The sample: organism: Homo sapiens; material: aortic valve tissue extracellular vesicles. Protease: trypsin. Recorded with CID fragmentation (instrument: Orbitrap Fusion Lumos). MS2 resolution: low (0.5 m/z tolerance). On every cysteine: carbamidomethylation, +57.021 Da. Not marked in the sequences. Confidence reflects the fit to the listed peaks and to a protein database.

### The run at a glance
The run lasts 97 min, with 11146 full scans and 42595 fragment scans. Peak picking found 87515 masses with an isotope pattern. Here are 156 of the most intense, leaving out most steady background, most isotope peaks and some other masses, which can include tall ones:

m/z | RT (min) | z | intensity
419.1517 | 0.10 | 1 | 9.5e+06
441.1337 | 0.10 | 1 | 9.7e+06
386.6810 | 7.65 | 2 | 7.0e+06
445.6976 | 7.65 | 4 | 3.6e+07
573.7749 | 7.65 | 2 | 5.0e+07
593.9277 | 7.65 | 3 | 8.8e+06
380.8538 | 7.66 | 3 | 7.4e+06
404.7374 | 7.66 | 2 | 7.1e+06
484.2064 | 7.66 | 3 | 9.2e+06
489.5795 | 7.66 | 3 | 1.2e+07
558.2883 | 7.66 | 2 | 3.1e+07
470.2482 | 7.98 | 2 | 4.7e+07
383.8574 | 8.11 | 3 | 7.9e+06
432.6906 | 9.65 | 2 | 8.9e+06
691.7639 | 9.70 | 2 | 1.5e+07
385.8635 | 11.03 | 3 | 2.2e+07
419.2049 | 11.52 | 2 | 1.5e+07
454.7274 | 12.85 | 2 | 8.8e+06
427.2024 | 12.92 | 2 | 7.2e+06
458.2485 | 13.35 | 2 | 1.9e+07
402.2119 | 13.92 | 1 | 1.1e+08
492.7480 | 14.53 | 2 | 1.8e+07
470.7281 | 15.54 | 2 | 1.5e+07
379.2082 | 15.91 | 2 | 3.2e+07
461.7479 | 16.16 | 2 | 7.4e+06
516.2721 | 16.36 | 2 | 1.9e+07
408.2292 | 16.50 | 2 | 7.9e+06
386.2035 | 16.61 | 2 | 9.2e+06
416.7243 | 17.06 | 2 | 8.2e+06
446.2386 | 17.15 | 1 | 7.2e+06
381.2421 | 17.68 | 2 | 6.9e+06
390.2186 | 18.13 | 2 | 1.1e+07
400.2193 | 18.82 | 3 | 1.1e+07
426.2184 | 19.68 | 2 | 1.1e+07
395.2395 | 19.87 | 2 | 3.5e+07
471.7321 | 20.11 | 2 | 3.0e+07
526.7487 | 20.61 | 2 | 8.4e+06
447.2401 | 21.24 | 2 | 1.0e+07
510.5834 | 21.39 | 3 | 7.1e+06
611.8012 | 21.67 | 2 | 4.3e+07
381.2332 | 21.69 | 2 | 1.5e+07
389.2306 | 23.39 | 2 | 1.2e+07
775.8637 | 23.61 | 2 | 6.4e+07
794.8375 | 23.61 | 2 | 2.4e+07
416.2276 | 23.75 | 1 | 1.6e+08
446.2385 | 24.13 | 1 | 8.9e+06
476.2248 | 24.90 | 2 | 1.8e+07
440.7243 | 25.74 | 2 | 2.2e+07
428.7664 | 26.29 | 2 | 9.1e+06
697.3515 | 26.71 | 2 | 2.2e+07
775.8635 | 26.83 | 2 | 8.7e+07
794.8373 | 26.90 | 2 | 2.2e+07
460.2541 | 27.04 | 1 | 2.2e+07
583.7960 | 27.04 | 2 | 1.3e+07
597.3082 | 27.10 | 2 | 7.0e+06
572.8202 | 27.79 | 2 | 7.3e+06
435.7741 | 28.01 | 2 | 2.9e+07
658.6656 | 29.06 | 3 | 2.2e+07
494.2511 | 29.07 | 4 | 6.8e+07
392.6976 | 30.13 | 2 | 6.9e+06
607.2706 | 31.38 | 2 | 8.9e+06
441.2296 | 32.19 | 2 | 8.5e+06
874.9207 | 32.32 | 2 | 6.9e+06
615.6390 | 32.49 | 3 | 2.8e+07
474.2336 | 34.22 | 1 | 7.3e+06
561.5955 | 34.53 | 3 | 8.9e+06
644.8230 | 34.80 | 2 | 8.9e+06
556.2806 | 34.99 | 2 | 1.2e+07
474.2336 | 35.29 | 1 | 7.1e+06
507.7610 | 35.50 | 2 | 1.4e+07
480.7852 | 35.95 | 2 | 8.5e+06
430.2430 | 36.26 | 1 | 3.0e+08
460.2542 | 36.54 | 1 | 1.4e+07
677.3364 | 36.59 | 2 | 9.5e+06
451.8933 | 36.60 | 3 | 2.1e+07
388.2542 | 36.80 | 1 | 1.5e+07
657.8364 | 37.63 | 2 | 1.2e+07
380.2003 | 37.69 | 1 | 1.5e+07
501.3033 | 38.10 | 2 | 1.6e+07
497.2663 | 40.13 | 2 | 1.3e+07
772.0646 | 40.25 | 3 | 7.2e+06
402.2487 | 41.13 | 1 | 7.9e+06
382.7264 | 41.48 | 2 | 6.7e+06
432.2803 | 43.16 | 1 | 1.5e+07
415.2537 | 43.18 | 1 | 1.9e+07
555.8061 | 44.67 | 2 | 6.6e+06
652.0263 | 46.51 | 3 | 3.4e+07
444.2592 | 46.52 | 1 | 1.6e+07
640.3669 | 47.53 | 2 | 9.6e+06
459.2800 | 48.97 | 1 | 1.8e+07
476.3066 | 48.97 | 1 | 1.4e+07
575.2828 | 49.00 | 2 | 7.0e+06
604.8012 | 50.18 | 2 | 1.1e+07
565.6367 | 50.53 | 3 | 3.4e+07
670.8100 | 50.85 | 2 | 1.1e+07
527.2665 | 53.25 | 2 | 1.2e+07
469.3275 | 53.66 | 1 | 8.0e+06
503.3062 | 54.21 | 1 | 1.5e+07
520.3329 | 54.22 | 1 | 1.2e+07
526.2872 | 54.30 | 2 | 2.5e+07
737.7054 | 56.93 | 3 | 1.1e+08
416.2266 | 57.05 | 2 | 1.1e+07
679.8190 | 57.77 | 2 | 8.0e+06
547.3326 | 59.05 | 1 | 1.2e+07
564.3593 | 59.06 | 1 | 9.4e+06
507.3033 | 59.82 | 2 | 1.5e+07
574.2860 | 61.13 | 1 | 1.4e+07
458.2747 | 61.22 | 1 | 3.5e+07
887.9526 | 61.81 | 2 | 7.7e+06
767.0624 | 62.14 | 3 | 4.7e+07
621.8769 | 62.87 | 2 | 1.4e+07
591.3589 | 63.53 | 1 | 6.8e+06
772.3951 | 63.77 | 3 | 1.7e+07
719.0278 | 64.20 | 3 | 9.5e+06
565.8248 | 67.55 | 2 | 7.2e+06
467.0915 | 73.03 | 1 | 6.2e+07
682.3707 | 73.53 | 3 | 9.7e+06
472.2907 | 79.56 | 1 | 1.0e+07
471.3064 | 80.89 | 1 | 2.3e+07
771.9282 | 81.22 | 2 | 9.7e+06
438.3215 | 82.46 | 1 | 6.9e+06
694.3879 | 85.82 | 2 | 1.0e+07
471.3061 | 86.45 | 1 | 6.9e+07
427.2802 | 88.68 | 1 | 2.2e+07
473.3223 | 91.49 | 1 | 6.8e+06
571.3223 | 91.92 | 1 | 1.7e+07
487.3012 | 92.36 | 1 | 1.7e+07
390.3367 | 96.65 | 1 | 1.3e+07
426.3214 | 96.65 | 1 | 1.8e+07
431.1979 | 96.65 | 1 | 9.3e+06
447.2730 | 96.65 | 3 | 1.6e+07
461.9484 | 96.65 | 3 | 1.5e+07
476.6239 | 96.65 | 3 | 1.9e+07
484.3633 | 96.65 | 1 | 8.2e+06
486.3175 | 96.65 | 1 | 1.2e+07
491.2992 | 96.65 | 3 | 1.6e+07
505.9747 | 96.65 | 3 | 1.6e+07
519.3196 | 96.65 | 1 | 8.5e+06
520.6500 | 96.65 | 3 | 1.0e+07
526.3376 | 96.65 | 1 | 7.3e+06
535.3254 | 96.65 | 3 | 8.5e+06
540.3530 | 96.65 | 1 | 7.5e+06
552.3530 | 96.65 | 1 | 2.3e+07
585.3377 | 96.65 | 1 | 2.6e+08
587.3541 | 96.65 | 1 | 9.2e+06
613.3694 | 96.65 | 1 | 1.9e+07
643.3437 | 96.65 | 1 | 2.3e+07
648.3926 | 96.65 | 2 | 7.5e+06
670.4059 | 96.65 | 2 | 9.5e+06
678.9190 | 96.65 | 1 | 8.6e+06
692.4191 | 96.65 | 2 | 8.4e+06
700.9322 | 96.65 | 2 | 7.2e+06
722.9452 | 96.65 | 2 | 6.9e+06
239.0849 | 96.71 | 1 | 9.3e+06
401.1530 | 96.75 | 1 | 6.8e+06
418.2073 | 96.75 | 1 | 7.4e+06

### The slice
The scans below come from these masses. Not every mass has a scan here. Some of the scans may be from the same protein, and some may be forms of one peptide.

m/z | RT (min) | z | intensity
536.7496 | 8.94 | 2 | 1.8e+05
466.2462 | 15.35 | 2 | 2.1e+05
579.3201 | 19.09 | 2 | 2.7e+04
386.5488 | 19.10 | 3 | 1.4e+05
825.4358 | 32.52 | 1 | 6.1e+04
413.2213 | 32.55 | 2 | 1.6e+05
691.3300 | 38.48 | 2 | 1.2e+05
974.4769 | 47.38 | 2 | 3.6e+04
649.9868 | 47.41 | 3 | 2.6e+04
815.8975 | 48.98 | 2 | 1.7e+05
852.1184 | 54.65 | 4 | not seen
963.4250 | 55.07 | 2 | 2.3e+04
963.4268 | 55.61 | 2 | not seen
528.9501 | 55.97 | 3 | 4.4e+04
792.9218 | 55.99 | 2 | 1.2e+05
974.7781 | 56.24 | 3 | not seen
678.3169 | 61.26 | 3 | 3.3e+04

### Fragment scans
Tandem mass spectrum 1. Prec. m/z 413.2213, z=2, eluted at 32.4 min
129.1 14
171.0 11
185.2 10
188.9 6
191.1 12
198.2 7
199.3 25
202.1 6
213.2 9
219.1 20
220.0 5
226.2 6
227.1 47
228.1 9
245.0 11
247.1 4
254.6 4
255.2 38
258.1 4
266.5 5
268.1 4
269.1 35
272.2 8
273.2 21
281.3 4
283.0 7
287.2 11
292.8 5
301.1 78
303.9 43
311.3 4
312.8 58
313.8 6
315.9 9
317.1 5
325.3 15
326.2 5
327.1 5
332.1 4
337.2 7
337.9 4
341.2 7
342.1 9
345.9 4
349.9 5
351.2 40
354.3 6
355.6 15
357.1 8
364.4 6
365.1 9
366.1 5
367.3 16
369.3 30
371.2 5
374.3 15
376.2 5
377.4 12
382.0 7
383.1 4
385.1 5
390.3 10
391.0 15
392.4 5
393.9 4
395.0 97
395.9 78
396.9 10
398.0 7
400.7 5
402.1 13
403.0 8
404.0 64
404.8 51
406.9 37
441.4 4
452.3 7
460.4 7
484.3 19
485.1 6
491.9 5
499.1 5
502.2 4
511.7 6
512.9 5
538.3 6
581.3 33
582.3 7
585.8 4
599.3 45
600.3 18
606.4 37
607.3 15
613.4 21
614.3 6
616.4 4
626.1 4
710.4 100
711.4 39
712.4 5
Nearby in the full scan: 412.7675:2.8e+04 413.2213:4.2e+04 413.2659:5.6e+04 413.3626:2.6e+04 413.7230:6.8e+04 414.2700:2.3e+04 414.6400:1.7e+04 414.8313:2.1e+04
Explained peaks:
245.0  y2 +EP
374.3  y3 +E
502.2  y4 +Q
599.3  y5 +P
227.1  b2 +LL
452.3  b4 +PQ
581.3  b5 +E
710.4  b6 +E
199.3  a2
404.0  precursor-H2O^2
600.3  y5 iso1
711.4  b6 iso1
Proposed peptide: LLPQEEP (high, 98%)
Protein: ABC-type organic anion transporter ABCA8 (ABCA8, O94911)

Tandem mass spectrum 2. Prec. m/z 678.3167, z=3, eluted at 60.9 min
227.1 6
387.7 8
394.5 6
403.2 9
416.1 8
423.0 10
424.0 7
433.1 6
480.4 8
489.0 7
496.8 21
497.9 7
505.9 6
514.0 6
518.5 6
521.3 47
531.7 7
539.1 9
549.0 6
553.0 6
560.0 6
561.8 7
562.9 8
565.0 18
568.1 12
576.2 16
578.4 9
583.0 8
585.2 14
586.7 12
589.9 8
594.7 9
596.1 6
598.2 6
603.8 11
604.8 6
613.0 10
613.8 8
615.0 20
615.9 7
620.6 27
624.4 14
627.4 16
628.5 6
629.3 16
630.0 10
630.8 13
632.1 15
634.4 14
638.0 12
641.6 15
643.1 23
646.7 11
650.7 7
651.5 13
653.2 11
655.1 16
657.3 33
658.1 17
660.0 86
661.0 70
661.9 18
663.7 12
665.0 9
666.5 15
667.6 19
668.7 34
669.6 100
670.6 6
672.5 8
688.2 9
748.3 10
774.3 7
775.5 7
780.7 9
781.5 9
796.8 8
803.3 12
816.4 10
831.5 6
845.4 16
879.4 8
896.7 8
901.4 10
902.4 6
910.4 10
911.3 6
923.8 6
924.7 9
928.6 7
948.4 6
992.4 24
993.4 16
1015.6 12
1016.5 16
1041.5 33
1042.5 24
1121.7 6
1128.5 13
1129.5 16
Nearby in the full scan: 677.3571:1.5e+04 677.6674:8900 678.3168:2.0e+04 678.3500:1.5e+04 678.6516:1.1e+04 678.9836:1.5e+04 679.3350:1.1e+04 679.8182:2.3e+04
Explained peaks:
634.4  y5
781.5  y6 +F
1041.5  y8 +PY
586.7  y9^2 +M
948.4  y15^2
643.1  b5
992.4  b8 +FAM
496.8  b8^2
521.3  y4 or y8^2
993.4  b8 iso1
1042.5  y8 iso1
Proposed peptide: HNIM[Dioxidation]DFAMPYFIQVM[Oxidation]K (very low, 30%)
Protein: Clathrin heavy chain 1 (CLTC, Q00610), if the peptide is right

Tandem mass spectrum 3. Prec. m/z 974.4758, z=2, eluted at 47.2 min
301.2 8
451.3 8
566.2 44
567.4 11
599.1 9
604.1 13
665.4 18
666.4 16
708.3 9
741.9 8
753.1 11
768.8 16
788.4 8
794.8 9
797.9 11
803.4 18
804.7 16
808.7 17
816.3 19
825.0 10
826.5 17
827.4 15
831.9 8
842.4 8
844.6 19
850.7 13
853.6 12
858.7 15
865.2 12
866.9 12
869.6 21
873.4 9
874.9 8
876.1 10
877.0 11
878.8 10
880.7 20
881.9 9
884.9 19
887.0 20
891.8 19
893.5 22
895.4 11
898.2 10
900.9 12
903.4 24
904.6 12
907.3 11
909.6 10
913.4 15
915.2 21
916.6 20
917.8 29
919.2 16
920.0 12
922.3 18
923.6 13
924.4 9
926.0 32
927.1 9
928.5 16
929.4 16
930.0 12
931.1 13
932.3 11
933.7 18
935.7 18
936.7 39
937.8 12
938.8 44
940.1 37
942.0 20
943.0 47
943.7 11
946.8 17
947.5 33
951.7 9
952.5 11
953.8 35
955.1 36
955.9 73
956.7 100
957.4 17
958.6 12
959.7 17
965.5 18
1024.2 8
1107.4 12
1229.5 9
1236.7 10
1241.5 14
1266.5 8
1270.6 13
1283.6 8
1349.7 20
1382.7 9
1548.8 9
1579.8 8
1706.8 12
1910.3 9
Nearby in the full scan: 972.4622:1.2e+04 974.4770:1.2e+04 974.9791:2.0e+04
Explained peaks:
451.3  y3 +IM[Dioxidation]R
566.2  y4 +D
665.4  y5 +V
893.5  y7 +EV
1107.4  y9 +VD
1349.7  y11 +NQ
1706.8  y14 +QTQ
1283.6  b11
1382.7  b12 +V
1266.5  b11-NH3
965.5  precursor-H2O^2
567.4  y4 iso1
Proposed peptide: LQQTQNQVDEVVDIM[Dioxidation]R (fairly high, 85%)
Protein: Vesicle-associated membrane protein 3 (VAMP3, Q15836)

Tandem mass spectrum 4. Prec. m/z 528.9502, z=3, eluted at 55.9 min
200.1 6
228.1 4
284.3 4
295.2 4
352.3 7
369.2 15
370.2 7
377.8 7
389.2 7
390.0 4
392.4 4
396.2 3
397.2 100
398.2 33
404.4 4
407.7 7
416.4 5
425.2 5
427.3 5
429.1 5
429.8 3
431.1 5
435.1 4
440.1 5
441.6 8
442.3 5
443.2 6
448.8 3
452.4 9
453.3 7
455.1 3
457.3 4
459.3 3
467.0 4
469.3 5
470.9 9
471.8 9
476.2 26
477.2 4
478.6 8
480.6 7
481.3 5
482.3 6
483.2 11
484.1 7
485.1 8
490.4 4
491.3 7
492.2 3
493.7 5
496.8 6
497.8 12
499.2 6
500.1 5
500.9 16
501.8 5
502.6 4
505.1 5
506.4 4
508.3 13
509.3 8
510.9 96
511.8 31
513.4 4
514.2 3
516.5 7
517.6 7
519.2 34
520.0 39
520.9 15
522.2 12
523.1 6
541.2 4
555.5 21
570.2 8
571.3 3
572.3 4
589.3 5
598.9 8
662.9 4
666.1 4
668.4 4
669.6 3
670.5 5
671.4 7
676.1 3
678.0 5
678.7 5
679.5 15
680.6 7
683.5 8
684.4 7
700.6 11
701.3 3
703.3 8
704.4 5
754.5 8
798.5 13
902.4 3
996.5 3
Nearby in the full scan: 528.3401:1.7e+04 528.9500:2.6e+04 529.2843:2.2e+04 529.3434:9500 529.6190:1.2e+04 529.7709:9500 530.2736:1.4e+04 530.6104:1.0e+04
Explained peaks:
389.2  y4
476.2  y5 +S
589.3  y6 +L
703.3  y7 +N
902.4  y9 +AQ
508.3  y10^2 +L
679.5  y13^2 +QDV
228.1  b2 +NI
570.2  b5 +QDV
683.5  b6 +L
754.5  b7 +A
441.6  b8^2 +Q
996.5  b9 +N
555.5  b10^2 +L
598.9  b11^2 +S
477.2  y5 iso1
Proposed peptide: NIQDVLAQNLSGGQK (high, 99%)
Protein: ABC-type organic anion transporter ABCA8 (ABCA8, O94911)

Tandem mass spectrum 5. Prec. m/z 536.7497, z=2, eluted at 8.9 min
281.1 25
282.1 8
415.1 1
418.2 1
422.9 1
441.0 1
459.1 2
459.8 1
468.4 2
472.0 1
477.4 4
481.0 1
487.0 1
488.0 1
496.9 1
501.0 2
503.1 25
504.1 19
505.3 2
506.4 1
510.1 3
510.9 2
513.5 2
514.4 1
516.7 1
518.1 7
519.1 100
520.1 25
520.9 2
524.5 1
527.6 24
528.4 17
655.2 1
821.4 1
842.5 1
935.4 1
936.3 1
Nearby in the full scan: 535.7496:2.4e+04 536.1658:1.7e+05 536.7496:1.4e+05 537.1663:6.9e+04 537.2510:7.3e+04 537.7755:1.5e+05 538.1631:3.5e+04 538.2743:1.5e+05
Explained peaks:
477.4  b9^2
527.6  precursor-H2O^2
Proposed peptide: ETSLHSPSNT (fairly high, 90%)
Protein: Synaptophysin-like protein 1 (SYPL1, Q16563)

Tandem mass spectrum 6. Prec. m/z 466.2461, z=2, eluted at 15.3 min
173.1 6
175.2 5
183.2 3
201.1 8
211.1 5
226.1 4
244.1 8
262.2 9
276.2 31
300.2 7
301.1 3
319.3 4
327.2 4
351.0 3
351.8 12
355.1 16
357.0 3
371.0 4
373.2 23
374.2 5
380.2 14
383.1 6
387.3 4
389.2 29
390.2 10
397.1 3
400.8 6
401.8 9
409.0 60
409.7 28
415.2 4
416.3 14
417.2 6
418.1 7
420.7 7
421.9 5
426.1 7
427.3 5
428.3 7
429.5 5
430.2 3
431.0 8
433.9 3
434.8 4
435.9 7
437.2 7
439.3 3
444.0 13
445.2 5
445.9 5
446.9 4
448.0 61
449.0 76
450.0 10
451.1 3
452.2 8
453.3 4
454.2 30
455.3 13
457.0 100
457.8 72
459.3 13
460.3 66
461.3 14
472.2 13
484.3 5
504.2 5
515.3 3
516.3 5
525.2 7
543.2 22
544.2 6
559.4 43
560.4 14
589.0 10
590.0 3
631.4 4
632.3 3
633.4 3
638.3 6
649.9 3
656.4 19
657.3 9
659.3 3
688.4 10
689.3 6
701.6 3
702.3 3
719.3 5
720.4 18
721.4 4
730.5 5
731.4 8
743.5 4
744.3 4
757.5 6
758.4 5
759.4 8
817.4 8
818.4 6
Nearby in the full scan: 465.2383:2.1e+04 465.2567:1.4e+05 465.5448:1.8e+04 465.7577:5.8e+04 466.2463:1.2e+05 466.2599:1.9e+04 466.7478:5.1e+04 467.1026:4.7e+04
Explained peaks:
175.2  y1 +R
276.2  y2 +T
389.2  y3 +I
460.3  y4 +A
559.4  y5 +V
688.4  y6 +E
759.4  y7 +A
380.2  y7^2
173.1  b2 +GD
244.1  b3 +A
373.2  b4 +E
472.2  b5 +V
543.2  b6 +A
656.4  b7 +I
226.1  b3-H2O
355.1  b4-H2O
454.2  b5-H2O
457.0  precursor-H2O^2
374.2  b4 iso1
390.2  y3 iso1
461.3  y4 iso1
544.2  b6 iso1
560.4  y5 iso1
657.3  b7 iso1
689.3  y6 iso1
Proposed peptide: GDAEVAITR (high, 99%)
Protein: ABC-type organic anion transporter ABCA8 (ABCA8, O94911)

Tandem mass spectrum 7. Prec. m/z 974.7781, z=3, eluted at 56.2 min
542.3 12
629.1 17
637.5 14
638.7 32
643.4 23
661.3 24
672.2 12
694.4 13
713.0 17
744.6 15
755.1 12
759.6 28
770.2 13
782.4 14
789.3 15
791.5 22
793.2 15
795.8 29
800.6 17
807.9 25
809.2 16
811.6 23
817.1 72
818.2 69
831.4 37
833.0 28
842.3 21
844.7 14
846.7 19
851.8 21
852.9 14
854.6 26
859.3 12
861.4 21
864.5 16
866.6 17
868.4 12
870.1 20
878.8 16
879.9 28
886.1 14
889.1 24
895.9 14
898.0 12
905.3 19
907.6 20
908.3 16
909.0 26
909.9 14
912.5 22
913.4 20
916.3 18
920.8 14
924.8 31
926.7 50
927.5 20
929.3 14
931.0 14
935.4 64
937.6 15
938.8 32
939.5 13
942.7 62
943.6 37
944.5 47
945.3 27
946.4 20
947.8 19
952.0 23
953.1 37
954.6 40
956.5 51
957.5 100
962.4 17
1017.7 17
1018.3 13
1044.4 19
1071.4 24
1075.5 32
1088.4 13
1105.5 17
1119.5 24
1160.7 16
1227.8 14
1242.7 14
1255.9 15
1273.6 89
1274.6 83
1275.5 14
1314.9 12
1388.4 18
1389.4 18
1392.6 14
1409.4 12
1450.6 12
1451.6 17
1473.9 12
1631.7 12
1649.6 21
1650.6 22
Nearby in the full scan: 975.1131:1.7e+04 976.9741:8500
Explained peaks:
905.3  y8
1075.5  y10 +GI
1273.6  y12 +PT
1649.6  b16
924.8  b18^2 +PT
953.1  b19^2 +G
1088.4  b22^2 +ISA
1018.3  y9 or y19^2
1650.6  b16 iso1
Proposed peptide: EESSSGSSHAVM[Dioxidation]DISLPTGISANEEDLK (very low, 35%)
Protein: Complement C5 (C5, P01031), if the peptide is right

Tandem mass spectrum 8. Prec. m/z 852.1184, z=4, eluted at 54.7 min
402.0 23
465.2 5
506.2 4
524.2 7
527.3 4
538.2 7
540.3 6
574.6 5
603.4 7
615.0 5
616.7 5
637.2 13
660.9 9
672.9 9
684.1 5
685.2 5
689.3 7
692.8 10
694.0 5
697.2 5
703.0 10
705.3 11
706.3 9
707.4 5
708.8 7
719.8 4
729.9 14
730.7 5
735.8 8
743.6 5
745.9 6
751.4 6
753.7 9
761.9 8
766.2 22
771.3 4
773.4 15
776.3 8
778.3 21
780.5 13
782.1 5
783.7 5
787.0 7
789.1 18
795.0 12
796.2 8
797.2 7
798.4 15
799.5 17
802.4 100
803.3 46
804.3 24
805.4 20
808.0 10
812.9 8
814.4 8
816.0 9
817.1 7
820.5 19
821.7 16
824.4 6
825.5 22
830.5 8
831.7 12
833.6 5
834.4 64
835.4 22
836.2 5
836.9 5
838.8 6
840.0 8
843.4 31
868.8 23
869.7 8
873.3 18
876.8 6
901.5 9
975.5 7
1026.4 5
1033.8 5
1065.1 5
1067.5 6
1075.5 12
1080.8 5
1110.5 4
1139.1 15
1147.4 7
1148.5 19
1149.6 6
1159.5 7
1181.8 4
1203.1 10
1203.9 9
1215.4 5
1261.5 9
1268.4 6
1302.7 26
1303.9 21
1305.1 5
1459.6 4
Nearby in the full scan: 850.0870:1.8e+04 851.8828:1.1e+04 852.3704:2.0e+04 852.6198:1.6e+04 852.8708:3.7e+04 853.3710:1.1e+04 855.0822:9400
Explained peaks:
705.3  y6
802.4  y7 +P
873.3  y8 +A
1067.5  y19^2
799.5  y21^3 +M[Oxidation]D
524.2  b5
637.2  b6 +L
766.2  b7 +E
729.9  b13^2
778.3  b14^2 +P
1065.1  b19^2
1203.1  b21^2 +FE
1302.7  b23^2 +QA
868.8  b23^3
803.3  y7 iso1
Proposed peptide: TDHVALEDEM[Oxidation]DADPSFHDSFEQAPPEFQGK (fairly high, 90%)
Protein: ABC-type organic anion transporter ABCA8 (ABCA8, O94911)

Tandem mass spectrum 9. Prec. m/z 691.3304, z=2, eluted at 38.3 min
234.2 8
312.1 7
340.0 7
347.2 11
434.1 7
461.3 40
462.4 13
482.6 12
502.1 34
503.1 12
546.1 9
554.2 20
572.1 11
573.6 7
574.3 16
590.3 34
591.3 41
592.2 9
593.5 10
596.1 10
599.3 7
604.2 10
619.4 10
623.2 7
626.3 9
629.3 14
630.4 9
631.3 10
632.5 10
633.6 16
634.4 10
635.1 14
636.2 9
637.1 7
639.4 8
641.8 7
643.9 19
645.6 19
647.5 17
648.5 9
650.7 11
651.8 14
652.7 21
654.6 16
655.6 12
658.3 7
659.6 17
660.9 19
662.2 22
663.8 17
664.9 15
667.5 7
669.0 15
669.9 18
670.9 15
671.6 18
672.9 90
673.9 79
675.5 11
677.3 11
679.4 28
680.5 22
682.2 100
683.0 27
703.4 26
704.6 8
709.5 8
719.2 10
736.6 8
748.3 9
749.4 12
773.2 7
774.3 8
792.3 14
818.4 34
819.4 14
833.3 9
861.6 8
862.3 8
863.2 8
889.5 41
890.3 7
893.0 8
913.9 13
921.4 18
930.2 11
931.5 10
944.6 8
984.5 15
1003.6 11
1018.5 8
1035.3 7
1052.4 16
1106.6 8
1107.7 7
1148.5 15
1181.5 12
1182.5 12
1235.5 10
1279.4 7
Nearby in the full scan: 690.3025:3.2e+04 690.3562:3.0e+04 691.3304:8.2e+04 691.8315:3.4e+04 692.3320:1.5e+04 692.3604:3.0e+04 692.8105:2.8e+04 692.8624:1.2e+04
Explained peaks:
234.2  y2 +SK
347.2  y3 +L
461.3  y4 +N
590.3  y5 +E
703.4  y6 +L
818.4  y7 +D
889.5  y8 +A
1052.4  y9 +M[Dioxidation]
1181.5  y10 +E
591.3  y10^2
679.4  b6
792.3  b7 +L
921.4  b8 +E
1035.3  b9 +N
1148.5  b10 +L
1235.5  b11 +S
312.1  b3-H2O
774.3  b7-H2O
1018.5  b9-NH3
682.2  precursor-H2O^2
462.4  y4 iso1
819.4  y7 iso1
890.3  y8 iso1
Proposed peptide: LSEM[Dioxidation]ADLENLSK (fairly high, 90%)
Protein: ABC-type organic anion transporter ABCA8 (ABCA8, O94911)

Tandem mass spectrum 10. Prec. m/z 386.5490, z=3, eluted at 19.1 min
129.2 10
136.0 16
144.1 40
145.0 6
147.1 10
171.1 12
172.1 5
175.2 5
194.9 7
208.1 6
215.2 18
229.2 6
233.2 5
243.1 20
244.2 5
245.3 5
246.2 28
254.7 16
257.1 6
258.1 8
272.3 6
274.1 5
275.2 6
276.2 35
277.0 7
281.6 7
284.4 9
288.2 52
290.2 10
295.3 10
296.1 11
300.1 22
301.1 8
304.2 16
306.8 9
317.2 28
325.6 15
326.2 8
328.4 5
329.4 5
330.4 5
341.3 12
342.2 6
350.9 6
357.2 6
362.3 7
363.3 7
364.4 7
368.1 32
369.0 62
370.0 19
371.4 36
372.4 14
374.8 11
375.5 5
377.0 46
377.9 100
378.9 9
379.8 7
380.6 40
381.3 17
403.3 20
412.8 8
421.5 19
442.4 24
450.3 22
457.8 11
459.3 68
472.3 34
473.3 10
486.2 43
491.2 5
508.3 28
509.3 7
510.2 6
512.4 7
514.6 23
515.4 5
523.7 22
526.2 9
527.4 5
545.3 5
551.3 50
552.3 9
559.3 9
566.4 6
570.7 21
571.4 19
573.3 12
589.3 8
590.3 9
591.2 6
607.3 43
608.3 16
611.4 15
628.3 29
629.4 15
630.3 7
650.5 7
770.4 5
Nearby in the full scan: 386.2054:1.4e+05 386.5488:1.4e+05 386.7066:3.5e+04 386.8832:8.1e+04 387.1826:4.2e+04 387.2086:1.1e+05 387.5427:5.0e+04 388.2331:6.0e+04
Explained peaks:
147.1  y1 +K
246.2  y2 +V
317.2  y3 +A
551.3  y5 +YA
276.2  y5^2
650.5  y6 +V
326.2  y6^2
508.3  b4
254.7  b4^2
607.3  b5 +V
304.2  b5^2
770.4  b6 +Y
421.5  b7^2 +A
229.2  y2-NH3
491.2  b4-NH3
589.3  b5-H2O
295.3  b5-H2O^2
380.6  precursor-H2O^3
136.0  imm. Y
509.3  b4 iso1
552.3  y5 iso1
608.3  b5 iso1
Proposed peptide: QHLEVYAAVK (high, 99%)
Protein: ABC-type organic anion transporter ABCA8 (ABCA8, O94911) (or a close relative)

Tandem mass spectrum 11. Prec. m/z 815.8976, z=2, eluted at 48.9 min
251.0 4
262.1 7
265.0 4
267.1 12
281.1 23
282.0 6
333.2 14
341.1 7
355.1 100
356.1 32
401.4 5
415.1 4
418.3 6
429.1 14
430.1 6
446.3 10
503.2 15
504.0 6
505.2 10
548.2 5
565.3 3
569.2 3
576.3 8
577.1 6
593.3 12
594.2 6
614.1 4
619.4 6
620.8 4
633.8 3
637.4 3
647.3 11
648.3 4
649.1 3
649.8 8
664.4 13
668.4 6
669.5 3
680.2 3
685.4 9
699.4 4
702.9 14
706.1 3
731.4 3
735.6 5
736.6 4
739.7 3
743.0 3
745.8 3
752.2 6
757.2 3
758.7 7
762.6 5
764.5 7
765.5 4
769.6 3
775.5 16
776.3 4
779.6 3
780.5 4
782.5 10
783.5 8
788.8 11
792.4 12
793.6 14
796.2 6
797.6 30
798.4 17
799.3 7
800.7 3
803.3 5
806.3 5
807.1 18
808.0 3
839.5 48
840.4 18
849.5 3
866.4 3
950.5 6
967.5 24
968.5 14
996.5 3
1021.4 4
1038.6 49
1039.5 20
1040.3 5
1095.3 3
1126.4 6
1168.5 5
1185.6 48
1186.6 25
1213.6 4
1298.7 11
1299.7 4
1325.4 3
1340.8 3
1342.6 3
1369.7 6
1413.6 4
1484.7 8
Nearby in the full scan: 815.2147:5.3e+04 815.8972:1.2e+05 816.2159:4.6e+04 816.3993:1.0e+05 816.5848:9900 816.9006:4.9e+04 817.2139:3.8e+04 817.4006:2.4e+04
Explained peaks:
505.2  y5
668.4  y6 +Y
782.5  y7 +N
839.5  y8 +G
967.5  y9 +Q
1038.6  y10 +A
1185.6  y11 +F
1298.7  y12 +L
649.8  y12^2
1369.7  y13 +A
685.4  y13^2
262.1  b2 +FN
333.2  b3 +A
446.3  b4 +L
593.3  b5 +F
664.4  b6 +A
792.4  b7 +Q
849.5  b8 +G
1213.6  b11 +NYS
1342.6  b12 +E
1413.6  b13 +A
1484.7  b14 +A
950.5  y9-NH3
1168.5  y11-NH3
429.1  b4-NH3
576.3  b5-NH3
647.3  b6-NH3
775.5  b7-NH3
565.3  a5
807.1  precursor-H2O^2
594.2  b5 iso1
648.3  b6-NH3 iso1
776.3  b7-NH3 iso1
840.4  y8 iso1
968.5  y9 iso1
1039.5  y10 iso1
1186.6  y11 iso1
1299.7  y12 iso1
Proposed peptide: FNALFAQGNYSEAAK (high, 99%)
Protein: Clathrin heavy chain 1 (CLTC, Q00610)

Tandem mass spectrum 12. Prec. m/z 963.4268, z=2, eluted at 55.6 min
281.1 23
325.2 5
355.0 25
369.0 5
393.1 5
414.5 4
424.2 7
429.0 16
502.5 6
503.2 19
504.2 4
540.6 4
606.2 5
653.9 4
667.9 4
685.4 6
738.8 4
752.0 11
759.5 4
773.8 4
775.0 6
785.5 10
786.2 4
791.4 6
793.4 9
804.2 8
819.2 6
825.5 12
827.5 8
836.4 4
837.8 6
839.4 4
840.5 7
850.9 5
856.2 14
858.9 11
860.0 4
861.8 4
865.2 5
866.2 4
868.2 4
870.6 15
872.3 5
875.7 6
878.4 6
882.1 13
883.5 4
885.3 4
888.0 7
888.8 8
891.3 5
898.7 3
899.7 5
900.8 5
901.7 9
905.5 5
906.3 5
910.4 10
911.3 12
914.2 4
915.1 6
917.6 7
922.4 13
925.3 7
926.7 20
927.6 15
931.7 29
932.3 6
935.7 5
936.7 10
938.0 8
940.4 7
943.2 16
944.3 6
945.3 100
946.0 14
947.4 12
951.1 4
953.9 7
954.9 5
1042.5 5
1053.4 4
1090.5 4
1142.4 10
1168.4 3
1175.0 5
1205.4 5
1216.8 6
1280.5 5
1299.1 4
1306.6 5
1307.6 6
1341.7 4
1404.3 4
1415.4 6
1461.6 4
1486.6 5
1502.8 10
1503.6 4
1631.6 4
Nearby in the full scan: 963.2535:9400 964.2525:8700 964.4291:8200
Explained peaks:
393.1  y3 +AFR
785.5  y7
1042.5  y9 +QE
1205.4  y10 +M[Dioxidation]
1306.6  y11 +T
1502.8  y13 +PV
752.0  y13^2
424.2  b3 +FM[Oxidation]E
503.2  b4-H2O
856.2  a7
504.2  b4-H2O iso1
Proposed peptide: FM[Oxidation]EPVTM[Dioxidation]QESGTFAFR (low, 40%)
Protein: Plexin-B2 (PLXNB2, O15031), if the peptide is right

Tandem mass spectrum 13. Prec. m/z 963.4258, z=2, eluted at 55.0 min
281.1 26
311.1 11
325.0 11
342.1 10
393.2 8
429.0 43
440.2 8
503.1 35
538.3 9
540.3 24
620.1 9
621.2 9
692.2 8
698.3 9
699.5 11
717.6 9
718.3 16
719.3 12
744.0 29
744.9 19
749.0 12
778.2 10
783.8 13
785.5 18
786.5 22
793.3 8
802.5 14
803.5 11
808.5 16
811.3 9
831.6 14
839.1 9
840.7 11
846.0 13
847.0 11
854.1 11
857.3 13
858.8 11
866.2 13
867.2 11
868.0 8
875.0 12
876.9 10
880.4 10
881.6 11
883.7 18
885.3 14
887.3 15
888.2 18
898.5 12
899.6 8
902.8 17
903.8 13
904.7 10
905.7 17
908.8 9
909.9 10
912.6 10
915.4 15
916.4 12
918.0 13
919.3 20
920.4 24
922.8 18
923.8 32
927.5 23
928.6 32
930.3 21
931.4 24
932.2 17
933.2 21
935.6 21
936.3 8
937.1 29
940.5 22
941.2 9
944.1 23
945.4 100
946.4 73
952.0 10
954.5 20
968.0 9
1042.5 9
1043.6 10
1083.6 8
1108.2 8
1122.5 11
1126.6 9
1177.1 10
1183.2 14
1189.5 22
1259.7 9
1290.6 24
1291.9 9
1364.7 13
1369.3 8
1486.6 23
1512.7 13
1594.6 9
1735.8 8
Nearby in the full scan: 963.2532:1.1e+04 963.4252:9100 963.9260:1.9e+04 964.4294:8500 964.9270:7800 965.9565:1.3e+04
Explained peaks:
393.2  y3 +AFR
540.3  y4 +F
698.3  y6 +GT
785.5  y7 +S
1042.5  y9 +QE
1189.5  y10 +M[Oxidation]
1290.6  y11 +T
1486.6  y13 +PV
744.0  y13^2
808.5  y14^2 +E
311.1  b2 +FM[Dioxidation]
440.2  b3 +E
866.2  b7-H2O
954.5  precursor-H2O^2
Proposed peptide: FM[Dioxidation]EPVTM[Oxidation]QESGTFAFR (low, 40%)
Protein: Plexin-B2 (PLXNB2, O15031), if the peptide is right

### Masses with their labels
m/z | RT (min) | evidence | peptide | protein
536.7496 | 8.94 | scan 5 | ETSLHSPSNT | SYPL1
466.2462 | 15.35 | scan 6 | GDAEVAITR | ABCA8
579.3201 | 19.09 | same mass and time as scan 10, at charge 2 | QHLEVYAAVK | ABCA8 (or a close relative)
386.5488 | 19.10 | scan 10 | QHLEVYAAVK | ABCA8 (or a close relative)
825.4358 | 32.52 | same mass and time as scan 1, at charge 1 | LLPQEEP | ABCA8
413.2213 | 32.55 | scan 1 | LLPQEEP | ABCA8
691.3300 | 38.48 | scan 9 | LSEM[Dioxidation]ADLENLSK | ABCA8
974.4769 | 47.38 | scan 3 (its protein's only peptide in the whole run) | LQQTQNQVDEVVDIM[Dioxidation]R | VAMP3 (rests on one peptide)
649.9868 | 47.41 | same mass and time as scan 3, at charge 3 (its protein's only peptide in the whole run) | LQQTQNQVDEVVDIM[Dioxidation]R | VAMP3 (rests on one peptide)
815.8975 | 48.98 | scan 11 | FNALFAQGNYSEAAK | CLTC
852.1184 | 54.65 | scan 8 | TDHVALEDEM[Oxidation]DADPSFHDSFEQAPPEFQGK | ABCA8
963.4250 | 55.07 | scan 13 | FM[Dioxidation]EPVTM[Oxidation]QESGTFAFR (only a guess) | PLXNB2, if the peptide is right
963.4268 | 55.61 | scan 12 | FM[Oxidation]EPVTM[Dioxidation]QESGTFAFR (only a guess) | PLXNB2, if the peptide is right
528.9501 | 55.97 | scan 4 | NIQDVLAQNLSGGQK | ABCA8
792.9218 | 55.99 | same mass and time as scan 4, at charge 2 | NIQDVLAQNLSGGQK | ABCA8
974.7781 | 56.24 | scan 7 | EESSSGSSHAVM[Dioxidation]DISLPTGISANEEDLK (only a guess) | C5, if the peptide is right
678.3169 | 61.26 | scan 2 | HNIM[Dioxidation]DFAMPYFIQVM[Oxidation]K (only a guess) | CLTC, if the peptide is right

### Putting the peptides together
- Scans 1, 4, 6, 8, 9 and 10: 6 peptides of ABC-type organic anion transporter ABCA8 (ABCA8, O94911). These scans cover residues 448-477, 547-558, 608-622, 1378-1387, 1392-1400 and 1615-1621 of its 1621 residues. 1 of the peptides could also come from a close relative.